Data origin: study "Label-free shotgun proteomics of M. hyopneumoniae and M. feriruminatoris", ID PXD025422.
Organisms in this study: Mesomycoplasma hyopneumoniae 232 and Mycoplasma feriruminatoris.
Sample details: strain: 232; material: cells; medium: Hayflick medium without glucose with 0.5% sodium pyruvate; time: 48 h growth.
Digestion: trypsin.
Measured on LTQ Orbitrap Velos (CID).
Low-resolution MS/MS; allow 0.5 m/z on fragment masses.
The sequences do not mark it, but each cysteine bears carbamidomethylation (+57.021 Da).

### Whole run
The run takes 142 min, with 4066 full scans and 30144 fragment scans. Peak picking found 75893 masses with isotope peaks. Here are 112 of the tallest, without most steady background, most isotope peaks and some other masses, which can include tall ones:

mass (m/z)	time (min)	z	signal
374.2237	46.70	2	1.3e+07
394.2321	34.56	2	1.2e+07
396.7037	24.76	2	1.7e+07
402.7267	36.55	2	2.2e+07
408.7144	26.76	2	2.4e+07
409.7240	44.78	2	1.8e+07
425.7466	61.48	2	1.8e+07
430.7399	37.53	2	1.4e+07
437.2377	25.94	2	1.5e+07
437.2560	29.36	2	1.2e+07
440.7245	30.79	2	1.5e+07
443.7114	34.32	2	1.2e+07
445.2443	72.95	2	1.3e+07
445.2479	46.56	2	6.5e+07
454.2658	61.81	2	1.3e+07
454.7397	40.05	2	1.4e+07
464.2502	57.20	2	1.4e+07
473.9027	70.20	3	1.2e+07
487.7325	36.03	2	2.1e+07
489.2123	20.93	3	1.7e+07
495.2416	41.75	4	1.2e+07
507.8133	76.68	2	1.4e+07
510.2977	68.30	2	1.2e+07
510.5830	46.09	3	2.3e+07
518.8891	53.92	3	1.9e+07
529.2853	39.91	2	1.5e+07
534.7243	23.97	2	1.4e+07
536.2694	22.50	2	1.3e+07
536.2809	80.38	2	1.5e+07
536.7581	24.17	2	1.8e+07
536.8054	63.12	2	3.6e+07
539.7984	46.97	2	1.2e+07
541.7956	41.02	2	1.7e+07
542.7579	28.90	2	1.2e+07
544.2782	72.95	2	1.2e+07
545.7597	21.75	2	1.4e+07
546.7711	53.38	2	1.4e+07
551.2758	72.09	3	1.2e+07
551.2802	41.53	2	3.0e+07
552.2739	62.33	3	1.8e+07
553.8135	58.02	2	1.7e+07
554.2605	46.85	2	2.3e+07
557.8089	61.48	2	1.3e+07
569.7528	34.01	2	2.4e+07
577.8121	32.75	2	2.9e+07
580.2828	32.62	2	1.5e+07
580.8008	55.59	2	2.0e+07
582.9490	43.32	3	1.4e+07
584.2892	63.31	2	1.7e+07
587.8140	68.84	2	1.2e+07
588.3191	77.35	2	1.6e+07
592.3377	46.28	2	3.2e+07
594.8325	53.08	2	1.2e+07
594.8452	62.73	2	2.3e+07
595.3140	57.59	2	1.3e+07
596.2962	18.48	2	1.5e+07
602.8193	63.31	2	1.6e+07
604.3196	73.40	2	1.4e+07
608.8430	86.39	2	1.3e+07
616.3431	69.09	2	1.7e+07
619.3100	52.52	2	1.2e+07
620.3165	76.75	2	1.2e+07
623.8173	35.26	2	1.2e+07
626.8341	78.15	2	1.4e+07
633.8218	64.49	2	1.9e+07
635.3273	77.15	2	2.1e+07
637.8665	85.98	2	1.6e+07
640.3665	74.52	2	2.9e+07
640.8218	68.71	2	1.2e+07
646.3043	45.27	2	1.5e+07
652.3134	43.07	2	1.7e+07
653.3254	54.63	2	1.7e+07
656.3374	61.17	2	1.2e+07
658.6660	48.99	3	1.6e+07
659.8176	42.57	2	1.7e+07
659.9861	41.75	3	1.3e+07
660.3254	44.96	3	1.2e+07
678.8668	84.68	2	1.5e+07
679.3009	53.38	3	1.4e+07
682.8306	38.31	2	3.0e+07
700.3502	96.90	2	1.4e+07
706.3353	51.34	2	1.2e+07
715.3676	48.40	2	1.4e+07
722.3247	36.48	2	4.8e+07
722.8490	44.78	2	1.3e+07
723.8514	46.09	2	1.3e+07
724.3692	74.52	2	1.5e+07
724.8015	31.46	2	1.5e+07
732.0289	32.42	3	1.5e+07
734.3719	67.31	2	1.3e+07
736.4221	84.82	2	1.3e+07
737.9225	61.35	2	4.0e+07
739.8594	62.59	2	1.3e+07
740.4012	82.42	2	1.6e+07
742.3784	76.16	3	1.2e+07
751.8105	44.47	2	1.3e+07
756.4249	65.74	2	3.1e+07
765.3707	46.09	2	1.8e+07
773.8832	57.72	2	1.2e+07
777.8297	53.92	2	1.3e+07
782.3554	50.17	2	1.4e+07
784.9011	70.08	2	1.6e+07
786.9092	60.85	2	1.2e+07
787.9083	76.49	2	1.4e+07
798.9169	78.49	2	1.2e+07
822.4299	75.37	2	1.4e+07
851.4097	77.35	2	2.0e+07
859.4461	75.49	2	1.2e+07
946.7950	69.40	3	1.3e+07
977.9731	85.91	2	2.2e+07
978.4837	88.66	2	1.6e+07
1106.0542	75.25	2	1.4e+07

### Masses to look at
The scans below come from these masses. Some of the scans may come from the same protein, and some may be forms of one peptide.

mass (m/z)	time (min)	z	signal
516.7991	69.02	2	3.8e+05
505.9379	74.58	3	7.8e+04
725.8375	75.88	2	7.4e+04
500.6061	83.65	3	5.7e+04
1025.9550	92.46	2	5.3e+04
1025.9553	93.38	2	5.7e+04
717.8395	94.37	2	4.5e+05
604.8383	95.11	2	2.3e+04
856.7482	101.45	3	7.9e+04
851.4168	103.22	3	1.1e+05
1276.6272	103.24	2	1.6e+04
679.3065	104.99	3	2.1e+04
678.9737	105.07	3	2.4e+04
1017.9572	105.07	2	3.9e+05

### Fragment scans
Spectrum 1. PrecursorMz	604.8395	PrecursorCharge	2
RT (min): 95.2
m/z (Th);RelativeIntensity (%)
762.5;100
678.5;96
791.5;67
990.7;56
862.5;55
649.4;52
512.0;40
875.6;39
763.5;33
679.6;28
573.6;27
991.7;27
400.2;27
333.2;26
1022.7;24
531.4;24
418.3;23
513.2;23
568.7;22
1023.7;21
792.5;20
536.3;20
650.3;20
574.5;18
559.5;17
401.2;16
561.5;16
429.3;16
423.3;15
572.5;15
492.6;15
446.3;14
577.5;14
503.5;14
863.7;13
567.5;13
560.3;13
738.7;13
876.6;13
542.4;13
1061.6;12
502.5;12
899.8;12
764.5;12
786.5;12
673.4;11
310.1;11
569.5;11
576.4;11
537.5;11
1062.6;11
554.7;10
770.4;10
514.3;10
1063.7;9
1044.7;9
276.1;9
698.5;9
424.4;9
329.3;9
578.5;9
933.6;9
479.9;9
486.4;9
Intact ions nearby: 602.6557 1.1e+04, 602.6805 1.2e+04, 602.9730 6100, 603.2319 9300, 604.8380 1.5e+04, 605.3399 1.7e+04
Peak assignments:
mz,ion
310.1,y2
423.3,y3
536.3,y4
678.5,y6
791.5,y7
862.5,y8
933.6,y9
990.7,y10
561.5,y11(2+)
276.1,b3
418.3,b5
531.4,b6
673.4,b8
786.5,b9
329.3,b4-H2O
400.2,b5-H2O
1044.7,b11-H2O
679.6,y6 13C
792.5,y7 13C
863.7,y8 13C
991.7,y10 13C
Peptide call: SMGAAIAALIYK
Conf.: confident

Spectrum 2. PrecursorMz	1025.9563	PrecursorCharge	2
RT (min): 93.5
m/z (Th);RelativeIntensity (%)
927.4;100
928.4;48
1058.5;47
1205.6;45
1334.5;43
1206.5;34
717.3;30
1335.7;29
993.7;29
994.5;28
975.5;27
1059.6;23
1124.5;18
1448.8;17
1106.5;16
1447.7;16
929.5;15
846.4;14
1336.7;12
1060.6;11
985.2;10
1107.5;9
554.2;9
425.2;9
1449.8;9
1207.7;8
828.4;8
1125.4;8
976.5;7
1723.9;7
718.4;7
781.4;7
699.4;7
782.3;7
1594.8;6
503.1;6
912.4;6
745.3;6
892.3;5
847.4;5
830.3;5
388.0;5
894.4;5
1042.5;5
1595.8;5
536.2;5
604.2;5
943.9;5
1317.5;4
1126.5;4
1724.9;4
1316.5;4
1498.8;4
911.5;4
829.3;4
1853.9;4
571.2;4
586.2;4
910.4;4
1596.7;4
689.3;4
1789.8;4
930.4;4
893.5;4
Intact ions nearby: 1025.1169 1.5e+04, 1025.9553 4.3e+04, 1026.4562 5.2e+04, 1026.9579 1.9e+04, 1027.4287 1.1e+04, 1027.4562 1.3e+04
Peak assignments:
mz,ion
425.2,y3
554.2,y4
830.3,y6
927.4,y7
1058.5,y8
1205.6,y9
1334.5,y10
1447.7,y11
1594.8,y12
604.2,b5
846.4,b7
1124.5,b9
1789.8,b14
536.2,y4-H2O
910.4,y7-NH3
586.2,b5-H2O
828.4,b7-H2O
1106.5,b9-H2O
689.3,a6
717.3,y5 or b6
975.5,y15(2+) or b8-H2O
847.4,b7 13C
928.4,y7 13C
1059.6,y8 13C
1107.5,b9-H2O 13C
1125.4,b9 13C
1206.5,y9 13C
1335.7,y10 13C
1448.8,y11 13C
1595.8,y12 13C
Peptide call: TPEEM[+15.9949]LEFMPIYEYDK
Conf.: confident

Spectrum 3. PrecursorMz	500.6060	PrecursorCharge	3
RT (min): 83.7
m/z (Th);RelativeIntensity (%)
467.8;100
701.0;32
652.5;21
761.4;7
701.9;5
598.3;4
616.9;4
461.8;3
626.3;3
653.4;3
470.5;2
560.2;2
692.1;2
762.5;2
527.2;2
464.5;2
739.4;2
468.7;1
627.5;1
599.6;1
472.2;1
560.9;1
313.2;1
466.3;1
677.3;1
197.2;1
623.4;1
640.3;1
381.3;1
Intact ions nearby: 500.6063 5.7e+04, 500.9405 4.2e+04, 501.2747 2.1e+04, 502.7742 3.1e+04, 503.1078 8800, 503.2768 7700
Peak assignments:
mz,ion
598.3,y5
761.4,y6
560.2,y9(2+)
616.9,y10(2+)
652.5,y11(2+)
701.0,y12(2+)
467.8,y12(3+)
626.3,b6
627.5,b6 13C
762.5,y6 13C
Peptide call: VPALNMLYNSLHK
Conf.: confident

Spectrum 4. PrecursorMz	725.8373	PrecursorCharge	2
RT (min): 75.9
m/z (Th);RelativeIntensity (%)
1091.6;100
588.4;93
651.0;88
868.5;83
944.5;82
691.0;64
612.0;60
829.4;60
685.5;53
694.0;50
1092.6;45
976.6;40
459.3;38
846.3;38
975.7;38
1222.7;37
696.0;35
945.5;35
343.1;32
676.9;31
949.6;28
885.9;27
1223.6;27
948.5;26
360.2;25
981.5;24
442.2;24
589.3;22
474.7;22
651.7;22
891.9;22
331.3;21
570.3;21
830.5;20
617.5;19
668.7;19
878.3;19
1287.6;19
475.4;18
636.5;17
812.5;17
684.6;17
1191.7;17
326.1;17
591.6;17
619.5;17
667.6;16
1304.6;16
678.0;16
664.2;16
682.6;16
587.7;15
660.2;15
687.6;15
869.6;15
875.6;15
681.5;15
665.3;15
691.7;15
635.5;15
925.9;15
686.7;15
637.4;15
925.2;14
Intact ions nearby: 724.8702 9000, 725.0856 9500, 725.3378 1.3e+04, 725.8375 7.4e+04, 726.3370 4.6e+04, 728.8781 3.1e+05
Peak assignments:
mz,ion
331.3,y3
459.3,y4
588.4,y5
829.4,y7
944.5,y8
1091.6,y9
1222.7,y10
612.0,y10(2+)
360.2,b3
1304.6,b11
570.3,y5-H2O
812.5,y7-NH3
343.1,b3-NH3
846.3,b7-NH3
1287.6,b11-NH3
589.3,y5 13C
830.5,y7 13C
945.5,y8 13C
1092.6,y9 13C
1223.6,y10 13C
Peptide call: NNMM[+15.9949]DQIEQALK
Conf.: confident

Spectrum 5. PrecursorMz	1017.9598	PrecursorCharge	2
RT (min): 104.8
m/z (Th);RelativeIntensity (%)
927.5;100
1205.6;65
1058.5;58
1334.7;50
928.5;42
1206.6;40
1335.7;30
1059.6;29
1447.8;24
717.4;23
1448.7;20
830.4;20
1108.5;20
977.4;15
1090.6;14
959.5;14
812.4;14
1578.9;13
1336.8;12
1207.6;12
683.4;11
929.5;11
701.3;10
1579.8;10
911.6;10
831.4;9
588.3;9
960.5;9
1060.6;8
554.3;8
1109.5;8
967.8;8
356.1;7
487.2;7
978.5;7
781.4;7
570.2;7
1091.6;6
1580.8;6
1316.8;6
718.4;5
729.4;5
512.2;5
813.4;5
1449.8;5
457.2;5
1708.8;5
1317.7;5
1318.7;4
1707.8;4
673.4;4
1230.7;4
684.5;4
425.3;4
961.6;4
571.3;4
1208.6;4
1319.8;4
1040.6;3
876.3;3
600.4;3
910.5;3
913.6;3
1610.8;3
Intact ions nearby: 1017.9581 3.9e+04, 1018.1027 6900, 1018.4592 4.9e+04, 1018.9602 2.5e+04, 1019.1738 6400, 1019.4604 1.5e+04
Against scan 2, this peptide measures about 15.99 Da lighter. Recurring here: scan 2's y3, y4, y7, y8, y9, y10 and y11. Moved by the same mass: that scan's b5 to 588.3, b9 to 1108.5, y12 to 1578.9.
Peak assignments:
mz,ion
425.3,y3
554.3,y4
717.4,y5
927.5,y7
1058.5,y8
1205.6,y9
1334.7,y10
1447.8,y11
1578.9,y12
1707.8,y13
457.2,b4
588.3,b5
701.3,b6
977.4,b8
1108.5,b9
1318.7,b11
1610.8,b13
910.5,y7-NH3
1040.6,y8-H2O
570.2,b5-H2O
683.4,b6-H2O
812.4,b7-H2O
959.5,b8-H2O
1090.6,b9-H2O
673.4,a6
830.4,b7 or y6
684.5,b6-H2O 13C
718.4,y5 13C
928.5,y7 13C
960.5,b8-H2O 13C
978.5,b8 13C
1059.6,y8 13C
1091.6,b9-H2O 13C
1109.5,b9 13C
1206.6,y9 13C
1319.8,b11 13C
1335.7,y10 13C
1448.7,y11 13C
1579.8,y12 13C
1708.8,y13 13C
Peptide call: TPEEMLEFMPIYEYDK
Conf.: confident

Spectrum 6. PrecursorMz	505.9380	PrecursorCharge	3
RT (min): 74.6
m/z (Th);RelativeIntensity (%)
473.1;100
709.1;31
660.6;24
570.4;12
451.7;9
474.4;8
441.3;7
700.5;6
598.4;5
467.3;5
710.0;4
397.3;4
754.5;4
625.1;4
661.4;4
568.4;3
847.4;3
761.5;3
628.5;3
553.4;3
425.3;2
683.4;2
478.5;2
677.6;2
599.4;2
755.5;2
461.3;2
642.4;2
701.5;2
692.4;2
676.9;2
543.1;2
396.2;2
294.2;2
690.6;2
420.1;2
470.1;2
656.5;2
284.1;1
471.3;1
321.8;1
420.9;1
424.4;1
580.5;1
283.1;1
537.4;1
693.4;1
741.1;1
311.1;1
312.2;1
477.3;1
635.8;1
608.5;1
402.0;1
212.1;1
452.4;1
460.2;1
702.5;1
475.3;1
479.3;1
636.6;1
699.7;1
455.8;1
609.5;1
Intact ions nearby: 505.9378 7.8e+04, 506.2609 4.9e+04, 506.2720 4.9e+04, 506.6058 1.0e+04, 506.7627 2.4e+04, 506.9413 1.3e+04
Compared with scan 3, the neutral mass is about 16.00 Da heavier. Recurring here: scan 3's y5 and y6. Moved by the same mass, divided by the ion's charge: scan 3's y9(2+) to 568.4, y10(2+) to 625.1, y11(2+) to 660.6, y12(2+) to 709.1, y12(3+) to 473.1.
Peak assignments:
mz,ion
397.3,y3
598.4,y5
761.5,y6
568.4,y9(2+)
625.1,y10(2+)
660.6,y11(2+)
709.1,y12(2+)
473.1,y12(3+)
599.4,y5 13C
Peptide call: VPALNM[+15.9949]LYNSLHK
Conf.: confident

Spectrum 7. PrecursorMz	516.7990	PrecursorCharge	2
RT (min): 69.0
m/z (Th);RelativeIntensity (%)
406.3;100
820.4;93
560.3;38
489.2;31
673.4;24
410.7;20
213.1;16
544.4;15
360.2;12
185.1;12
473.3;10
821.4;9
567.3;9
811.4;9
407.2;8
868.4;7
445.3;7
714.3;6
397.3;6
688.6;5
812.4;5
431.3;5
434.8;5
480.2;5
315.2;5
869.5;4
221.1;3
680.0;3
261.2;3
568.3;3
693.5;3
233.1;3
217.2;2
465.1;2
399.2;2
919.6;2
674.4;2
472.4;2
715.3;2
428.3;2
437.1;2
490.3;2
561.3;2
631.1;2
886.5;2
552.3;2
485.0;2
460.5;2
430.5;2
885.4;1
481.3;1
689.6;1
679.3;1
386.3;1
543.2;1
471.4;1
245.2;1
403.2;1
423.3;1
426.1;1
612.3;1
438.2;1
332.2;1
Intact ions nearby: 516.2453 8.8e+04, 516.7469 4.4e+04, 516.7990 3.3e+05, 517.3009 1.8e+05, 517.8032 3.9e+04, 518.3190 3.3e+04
Peak assignments:
mz,ion
261.2,y2
489.2,y4
560.3,y5
673.4,y6
820.4,y7
410.7,y7(2+)
919.6,y8
213.1,b2
360.2,b3
473.3,b4
544.4,b5
868.4,b8-H2O
185.1,a2
445.3,a4
490.3,y4 13C
561.3,y5 13C
674.4,y6 13C
821.4,y7 13C
Peptide call: IVFIAPMNK
Conf.: confident

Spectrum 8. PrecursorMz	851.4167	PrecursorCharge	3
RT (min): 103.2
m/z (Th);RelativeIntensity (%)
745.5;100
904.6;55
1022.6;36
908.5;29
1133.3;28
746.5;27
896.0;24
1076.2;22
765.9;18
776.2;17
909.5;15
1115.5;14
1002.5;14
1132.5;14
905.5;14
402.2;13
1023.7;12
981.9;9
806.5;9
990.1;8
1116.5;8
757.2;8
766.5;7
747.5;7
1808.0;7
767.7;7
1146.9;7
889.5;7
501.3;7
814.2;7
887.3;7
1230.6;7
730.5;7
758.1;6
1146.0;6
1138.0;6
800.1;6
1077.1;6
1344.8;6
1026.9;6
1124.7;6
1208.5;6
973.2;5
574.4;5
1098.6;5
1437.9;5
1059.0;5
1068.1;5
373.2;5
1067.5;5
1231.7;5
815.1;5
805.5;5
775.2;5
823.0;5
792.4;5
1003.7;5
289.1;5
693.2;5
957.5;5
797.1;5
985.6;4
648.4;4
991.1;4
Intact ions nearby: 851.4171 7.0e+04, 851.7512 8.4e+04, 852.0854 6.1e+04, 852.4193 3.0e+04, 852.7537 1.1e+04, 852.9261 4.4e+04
Peak assignments:
mz,ion
289.1,y2
402.2,y3
501.3,y4
648.4,y5
745.5,y6
373.2,y6(2+)
908.5,y7
1022.6,y8
1208.5,y9
776.2,y12(2+)
990.1,y16(2+)
574.4,b5
1002.5,b9
1115.5,b10
1230.6,b11
1344.8,b12
765.9,b13(2+)
823.0,b14(2+)
1808.0,b15
904.6,b15(2+)
1076.2,b18(2+)
1132.5,b19(2+)
1098.6,b10-NH3
746.5,y6 13C
909.5,y7 13C
1003.7,b9 13C
1023.7,y8 13C
1116.5,b10 13C
1231.7,b11 13C
Peptide call: MINSQSNNILDNWNYPFVINR
Conf.: confident

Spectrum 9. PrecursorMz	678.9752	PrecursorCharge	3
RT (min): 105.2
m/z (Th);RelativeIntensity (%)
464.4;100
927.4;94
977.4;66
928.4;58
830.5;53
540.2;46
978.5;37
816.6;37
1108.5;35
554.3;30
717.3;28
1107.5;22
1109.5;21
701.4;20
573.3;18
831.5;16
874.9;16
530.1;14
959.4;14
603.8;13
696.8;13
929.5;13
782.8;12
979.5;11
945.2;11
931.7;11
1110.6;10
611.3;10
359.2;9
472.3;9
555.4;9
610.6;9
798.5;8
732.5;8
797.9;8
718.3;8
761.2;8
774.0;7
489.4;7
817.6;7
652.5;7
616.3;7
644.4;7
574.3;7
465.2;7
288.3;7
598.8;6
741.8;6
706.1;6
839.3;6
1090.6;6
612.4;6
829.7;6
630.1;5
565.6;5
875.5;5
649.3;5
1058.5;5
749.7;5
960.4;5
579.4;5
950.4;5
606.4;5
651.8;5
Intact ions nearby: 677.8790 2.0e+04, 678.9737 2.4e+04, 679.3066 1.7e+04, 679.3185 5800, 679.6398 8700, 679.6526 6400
The same neutral mass as scan 5, in a different charge state and at about the same time. Recurring here: that scan's b6, b8, b9, y4, y5, y7 and y8.
Peak assignments:
mz,ion
554.3,y4
717.3,y5
359.2,y5(2+)
927.4,y7
464.4,y7(2+)
1058.5,y8
530.1,y8(2+)
701.4,b6
977.4,b8
489.4,b8(2+)
1108.5,b9
945.2,b15(2+)
959.4,b8-H2O
1090.6,b9-H2O
732.5,b12-H2O(2+)
603.8,y9(2+) or b10(2+)
830.5,y6 or b7
555.4,y4 13C
718.3,y5 13C
928.4,y7 13C
960.4,b8-H2O 13C
978.5,b8 13C
1109.5,b9 13C
Peptide call: TPEEMLEFMPIYEYDK
Conf.: probable

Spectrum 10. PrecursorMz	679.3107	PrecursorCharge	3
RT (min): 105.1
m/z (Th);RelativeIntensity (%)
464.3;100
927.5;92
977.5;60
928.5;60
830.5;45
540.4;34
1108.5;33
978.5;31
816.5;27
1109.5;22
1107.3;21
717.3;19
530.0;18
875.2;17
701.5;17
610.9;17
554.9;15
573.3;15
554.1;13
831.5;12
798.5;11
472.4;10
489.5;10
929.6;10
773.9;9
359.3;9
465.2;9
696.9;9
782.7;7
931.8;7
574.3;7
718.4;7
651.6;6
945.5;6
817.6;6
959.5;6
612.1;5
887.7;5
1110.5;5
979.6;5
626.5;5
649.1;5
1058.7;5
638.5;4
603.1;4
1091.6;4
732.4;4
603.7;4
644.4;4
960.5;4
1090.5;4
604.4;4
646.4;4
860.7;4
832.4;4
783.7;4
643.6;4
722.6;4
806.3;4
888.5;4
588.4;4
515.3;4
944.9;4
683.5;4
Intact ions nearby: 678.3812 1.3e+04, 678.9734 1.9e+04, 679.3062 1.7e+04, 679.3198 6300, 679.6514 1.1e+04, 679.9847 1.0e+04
Peak assignments:
mz,ion
717.3,y5
359.3,y5(2+)
927.5,y7
464.3,y7(2+)
1058.7,y8
530.0,y8(2+)
588.4,b5
701.5,b6
977.5,b8
489.5,b8(2+)
1108.5,b9
554.9,b9(2+)
1090.5,b9-H2O
732.4,b12-H2O(2+)
830.5,y6 or b7
718.4,y5 13C
928.5,y7 13C
978.5,b8 13C
1109.5,b9 13C
Peptide call: TPEEMLEFMPIYEYDK picked at isotope +1
Conf.: probable

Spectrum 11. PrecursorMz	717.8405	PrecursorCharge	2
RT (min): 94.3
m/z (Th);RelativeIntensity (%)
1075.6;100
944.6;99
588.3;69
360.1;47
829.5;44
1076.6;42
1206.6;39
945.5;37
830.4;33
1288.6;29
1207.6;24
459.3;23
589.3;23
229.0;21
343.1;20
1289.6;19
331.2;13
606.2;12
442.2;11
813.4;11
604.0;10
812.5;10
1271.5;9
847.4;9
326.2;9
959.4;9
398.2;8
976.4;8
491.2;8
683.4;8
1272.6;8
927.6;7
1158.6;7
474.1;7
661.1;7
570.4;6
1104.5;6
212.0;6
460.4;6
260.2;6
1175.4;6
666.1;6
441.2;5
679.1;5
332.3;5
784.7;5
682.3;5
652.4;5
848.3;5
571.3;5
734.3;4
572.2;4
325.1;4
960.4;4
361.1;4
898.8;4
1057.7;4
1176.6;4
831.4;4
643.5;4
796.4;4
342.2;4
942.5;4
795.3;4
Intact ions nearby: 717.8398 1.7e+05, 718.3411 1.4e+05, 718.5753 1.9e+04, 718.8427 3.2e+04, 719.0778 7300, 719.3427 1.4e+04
Compared with scan 4, this peptide measures about 15.99 Da lighter. The peaks in common include that scan's b3, y3, y4, y5, y7 and y8. Shifted by that mass, divided by the ion's charge: that scan's b11 to 1288.6, y9 to 1075.6, y10 to 1206.6, y10(2+) to 604.0.
Peak assignments:
mz,ion
260.2,y2
331.2,y3
459.3,y4
588.3,y5
829.5,y7
944.6,y8
1075.6,y9
1206.6,y10
604.0,y10(2+)
229.0,b2
360.1,b3
491.2,b4
606.2,b5
734.3,b6
847.4,b7
976.4,b8
1104.5,b9
1175.4,b10
1288.6,b11
441.2,y4-H2O
442.2,y4-NH3
570.4,y5-H2O
683.4,y6-H2O
812.5,y7-NH3
1057.7,y9-H2O
212.0,b2-NH3
342.2,b3-H2O
343.1,b3-NH3
474.1,b4-NH3
959.4,b8-NH3
1158.6,b10-NH3
1271.5,b11-NH3
361.1,b3 13C
460.4,y4 13C
589.3,y5 13C
848.3,b7 13C
945.5,y8 13C
960.4,b8-NH3 13C
1076.6,y9 13C
1176.6,b10 13C
1207.6,y10 13C
1272.6,b11-NH3 13C
1289.6,b11 13C
Peptide call: NNMMDQIEQALK
Conf.: confident

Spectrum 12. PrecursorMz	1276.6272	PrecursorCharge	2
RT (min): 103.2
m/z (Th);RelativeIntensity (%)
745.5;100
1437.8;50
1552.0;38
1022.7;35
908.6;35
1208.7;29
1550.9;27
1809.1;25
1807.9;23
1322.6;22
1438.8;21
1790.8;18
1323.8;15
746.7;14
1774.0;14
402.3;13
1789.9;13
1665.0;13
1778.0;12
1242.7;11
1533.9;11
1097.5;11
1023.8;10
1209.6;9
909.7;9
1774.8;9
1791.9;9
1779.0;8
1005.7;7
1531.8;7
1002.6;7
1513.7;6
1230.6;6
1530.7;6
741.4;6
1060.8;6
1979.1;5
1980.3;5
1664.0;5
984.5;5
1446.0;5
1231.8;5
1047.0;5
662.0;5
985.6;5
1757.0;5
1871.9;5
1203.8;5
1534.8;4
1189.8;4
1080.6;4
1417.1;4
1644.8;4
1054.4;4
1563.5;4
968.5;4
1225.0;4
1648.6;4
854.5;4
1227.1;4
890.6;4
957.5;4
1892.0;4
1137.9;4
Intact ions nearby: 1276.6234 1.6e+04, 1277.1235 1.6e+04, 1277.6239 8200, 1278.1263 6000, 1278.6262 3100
Same neutral mass as scan 8, in a different charge state and at about the same time. Shared peaks include scan 8's b9, b11, b15, y3, y6, y7, y8 and y9.
Peak assignments:
mz,ion
402.3,y3
745.5,y6
908.6,y7
1022.7,y8
1208.7,y9
1322.6,y10
662.0,y10(2+)
1437.8,y11
1550.9,y12
1664.0,y13
1778.0,y14
1892.0,y15
1979.1,y16
1002.6,b9
1230.6,b11
1530.7,b13
1644.8,b14
1807.9,b15
890.6,y7-H2O
1005.7,y8-NH3
1533.9,y12-NH3
984.5,b9-H2O
1513.7,b13-NH3
1789.9,b15-H2O
1790.8,b15-NH3
1097.5,y18(2+) or b10-H2O
746.7,y6 13C
909.7,y7 13C
1023.8,y8 13C
1209.6,y9 13C
1231.8,b11 13C
1323.8,y10 13C
1438.8,y11 13C
1531.8,b13 13C
1534.8,y12-NH3 13C
1779.0,y14 13C
1791.9,b15-NH3 13C
1809.1,b15 13C
1980.3,y16 13C
Peptide call: MINSQSNNILDNWNYPFVINR
Conf.: confident

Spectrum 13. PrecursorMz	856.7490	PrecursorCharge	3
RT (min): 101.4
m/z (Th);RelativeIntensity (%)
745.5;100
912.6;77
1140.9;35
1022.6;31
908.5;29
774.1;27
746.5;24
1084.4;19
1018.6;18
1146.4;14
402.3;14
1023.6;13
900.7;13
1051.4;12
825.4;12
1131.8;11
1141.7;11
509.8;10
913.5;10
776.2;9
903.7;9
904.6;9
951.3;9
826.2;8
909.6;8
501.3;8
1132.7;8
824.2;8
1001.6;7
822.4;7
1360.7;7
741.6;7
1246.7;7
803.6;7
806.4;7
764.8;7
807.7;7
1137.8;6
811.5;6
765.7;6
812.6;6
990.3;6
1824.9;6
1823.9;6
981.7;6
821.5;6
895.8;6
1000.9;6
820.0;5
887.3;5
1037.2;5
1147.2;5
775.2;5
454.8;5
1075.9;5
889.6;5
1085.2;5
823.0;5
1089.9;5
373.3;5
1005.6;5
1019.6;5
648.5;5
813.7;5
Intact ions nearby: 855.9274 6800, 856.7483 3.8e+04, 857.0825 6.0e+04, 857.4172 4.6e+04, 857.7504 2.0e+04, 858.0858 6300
Relative to scan 12, the neutral mass is about 15.99 Da heavier. Recurring here: that scan's y3, y6, y7 and y8. Shifted by that mass: that scan's b9 to 1018.6, b11 to 1246.7, b15 to 1823.9.
Peak assignments:
mz,ion
402.3,y3
501.3,y4
648.5,y5
745.5,y6
373.3,y6(2+)
908.5,y7
454.8,y7(2+)
1022.6,y8
776.2,y12(2+)
889.6,y14(2+)
990.3,y16(2+)
1018.6,b9
509.8,b9(2+)
1246.7,b11
1360.7,b12
774.1,b13(2+)
1823.9,b15
912.6,b15(2+)
1084.4,b18(2+)
1140.9,b19(2+)
1005.6,y8-NH3
1001.6,b9-NH3
903.7,b15-H2O(2+)
1131.8,b19-H2O(2+) or b10
746.5,y6 13C
909.6,y7 13C
1019.6,b9 13C
1023.6,y8 13C
1824.9,b15 13C
Peptide call: M[+15.9949]INSQSNNILDNWNYPFVINR
Conf.: confident

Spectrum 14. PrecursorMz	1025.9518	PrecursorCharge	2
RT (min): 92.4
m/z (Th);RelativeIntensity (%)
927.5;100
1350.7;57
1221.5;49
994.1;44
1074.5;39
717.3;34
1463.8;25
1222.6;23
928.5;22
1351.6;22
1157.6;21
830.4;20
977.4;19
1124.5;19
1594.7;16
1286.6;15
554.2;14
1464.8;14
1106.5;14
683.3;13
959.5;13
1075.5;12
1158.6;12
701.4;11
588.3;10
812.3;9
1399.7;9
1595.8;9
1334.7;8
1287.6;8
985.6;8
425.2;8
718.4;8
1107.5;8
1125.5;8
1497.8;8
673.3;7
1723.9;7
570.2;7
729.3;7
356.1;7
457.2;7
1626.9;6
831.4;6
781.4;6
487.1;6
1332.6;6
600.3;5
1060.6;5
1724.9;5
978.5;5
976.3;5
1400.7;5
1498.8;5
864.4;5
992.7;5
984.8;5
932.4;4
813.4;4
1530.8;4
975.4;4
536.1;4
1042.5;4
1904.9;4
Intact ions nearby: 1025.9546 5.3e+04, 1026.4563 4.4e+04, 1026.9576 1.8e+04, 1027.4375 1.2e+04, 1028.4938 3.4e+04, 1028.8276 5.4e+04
The same precursor as scan 2. A modification may sit on another residue here, which would move the fragments between the two sites. The peaks in common include that scan's b9, y3, y4, y7 and y12.
Peak assignments:
mz,ion
425.2,y3
554.2,y4
717.3,y5
927.5,y7
1074.5,y8
1221.5,y9
1350.7,y10
1463.8,y11
1594.7,y12
1723.9,y13
975.4,y15(2+)
457.2,b4
588.3,b5
701.4,b6
977.4,b8
1124.5,b9
1334.7,b11
1497.8,b12
1626.9,b13
1904.9,b15
1332.6,y10-H2O
570.2,b5-H2O
683.3,b6-H2O
959.5,b8-H2O
1106.5,b9-H2O
673.3,a6
812.3,b7-H2O or y6-H2O
830.4,b7 or y6
718.4,y5 13C
928.5,y7 13C
978.5,b8 13C
1075.5,y8 13C
1107.5,b9-H2O 13C
1125.5,b9 13C
1222.6,y9 13C
1351.6,y10 13C
1464.8,y11 13C
1498.8,b12 13C
1595.8,y12 13C
1724.9,y13 13C
Peptide call: TPEEMLEFM[+15.9949]PIYEYDK
Conf.: confident

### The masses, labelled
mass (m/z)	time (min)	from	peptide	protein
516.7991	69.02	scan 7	IVFIAPMNK	lip3
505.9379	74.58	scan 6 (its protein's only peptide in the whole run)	VPALNM[+15.9949]LYNSLHK	rpsL (rests on one peptide)
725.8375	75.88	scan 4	NNMM[+15.9949]DQIEQALK	lip3
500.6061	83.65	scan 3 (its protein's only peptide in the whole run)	VPALNMLYNSLHK	rpsL (rests on one peptide)
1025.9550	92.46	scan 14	TPEEMLEFM[+15.9949]PIYEYDK	lip3
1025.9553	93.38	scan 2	TPEEM[+15.9949]LEFMPIYEYDK	lip3
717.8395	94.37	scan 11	NNMMDQIEQALK	lip3
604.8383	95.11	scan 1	SMGAAIAALIYK	lip3
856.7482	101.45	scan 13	M[+15.9949]INSQSNNILDNWNYPFVINR	lip3
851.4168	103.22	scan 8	MINSQSNNILDNWNYPFVINR	lip3
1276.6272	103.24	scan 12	MINSQSNNILDNWNYPFVINR	lip3
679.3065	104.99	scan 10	TPEEMLEFMPIYEYDK picked at isotope +1	lip3
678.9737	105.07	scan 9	TPEEMLEFMPIYEYDK	lip3
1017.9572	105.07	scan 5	TPEEMLEFMPIYEYDK	lip3

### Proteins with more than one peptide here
- Scans 1, 2, 4, 5, 7, 8, 9, 10, 11, 12, 13 and 14: 5 peptides of Lipase-esterase (lip3, Q601F4, Mesomycoplasma hyopneumoniae). These scans cover residues 1-21, 102-113, 122-130, 147-162 and 198-209 of its 274 residues.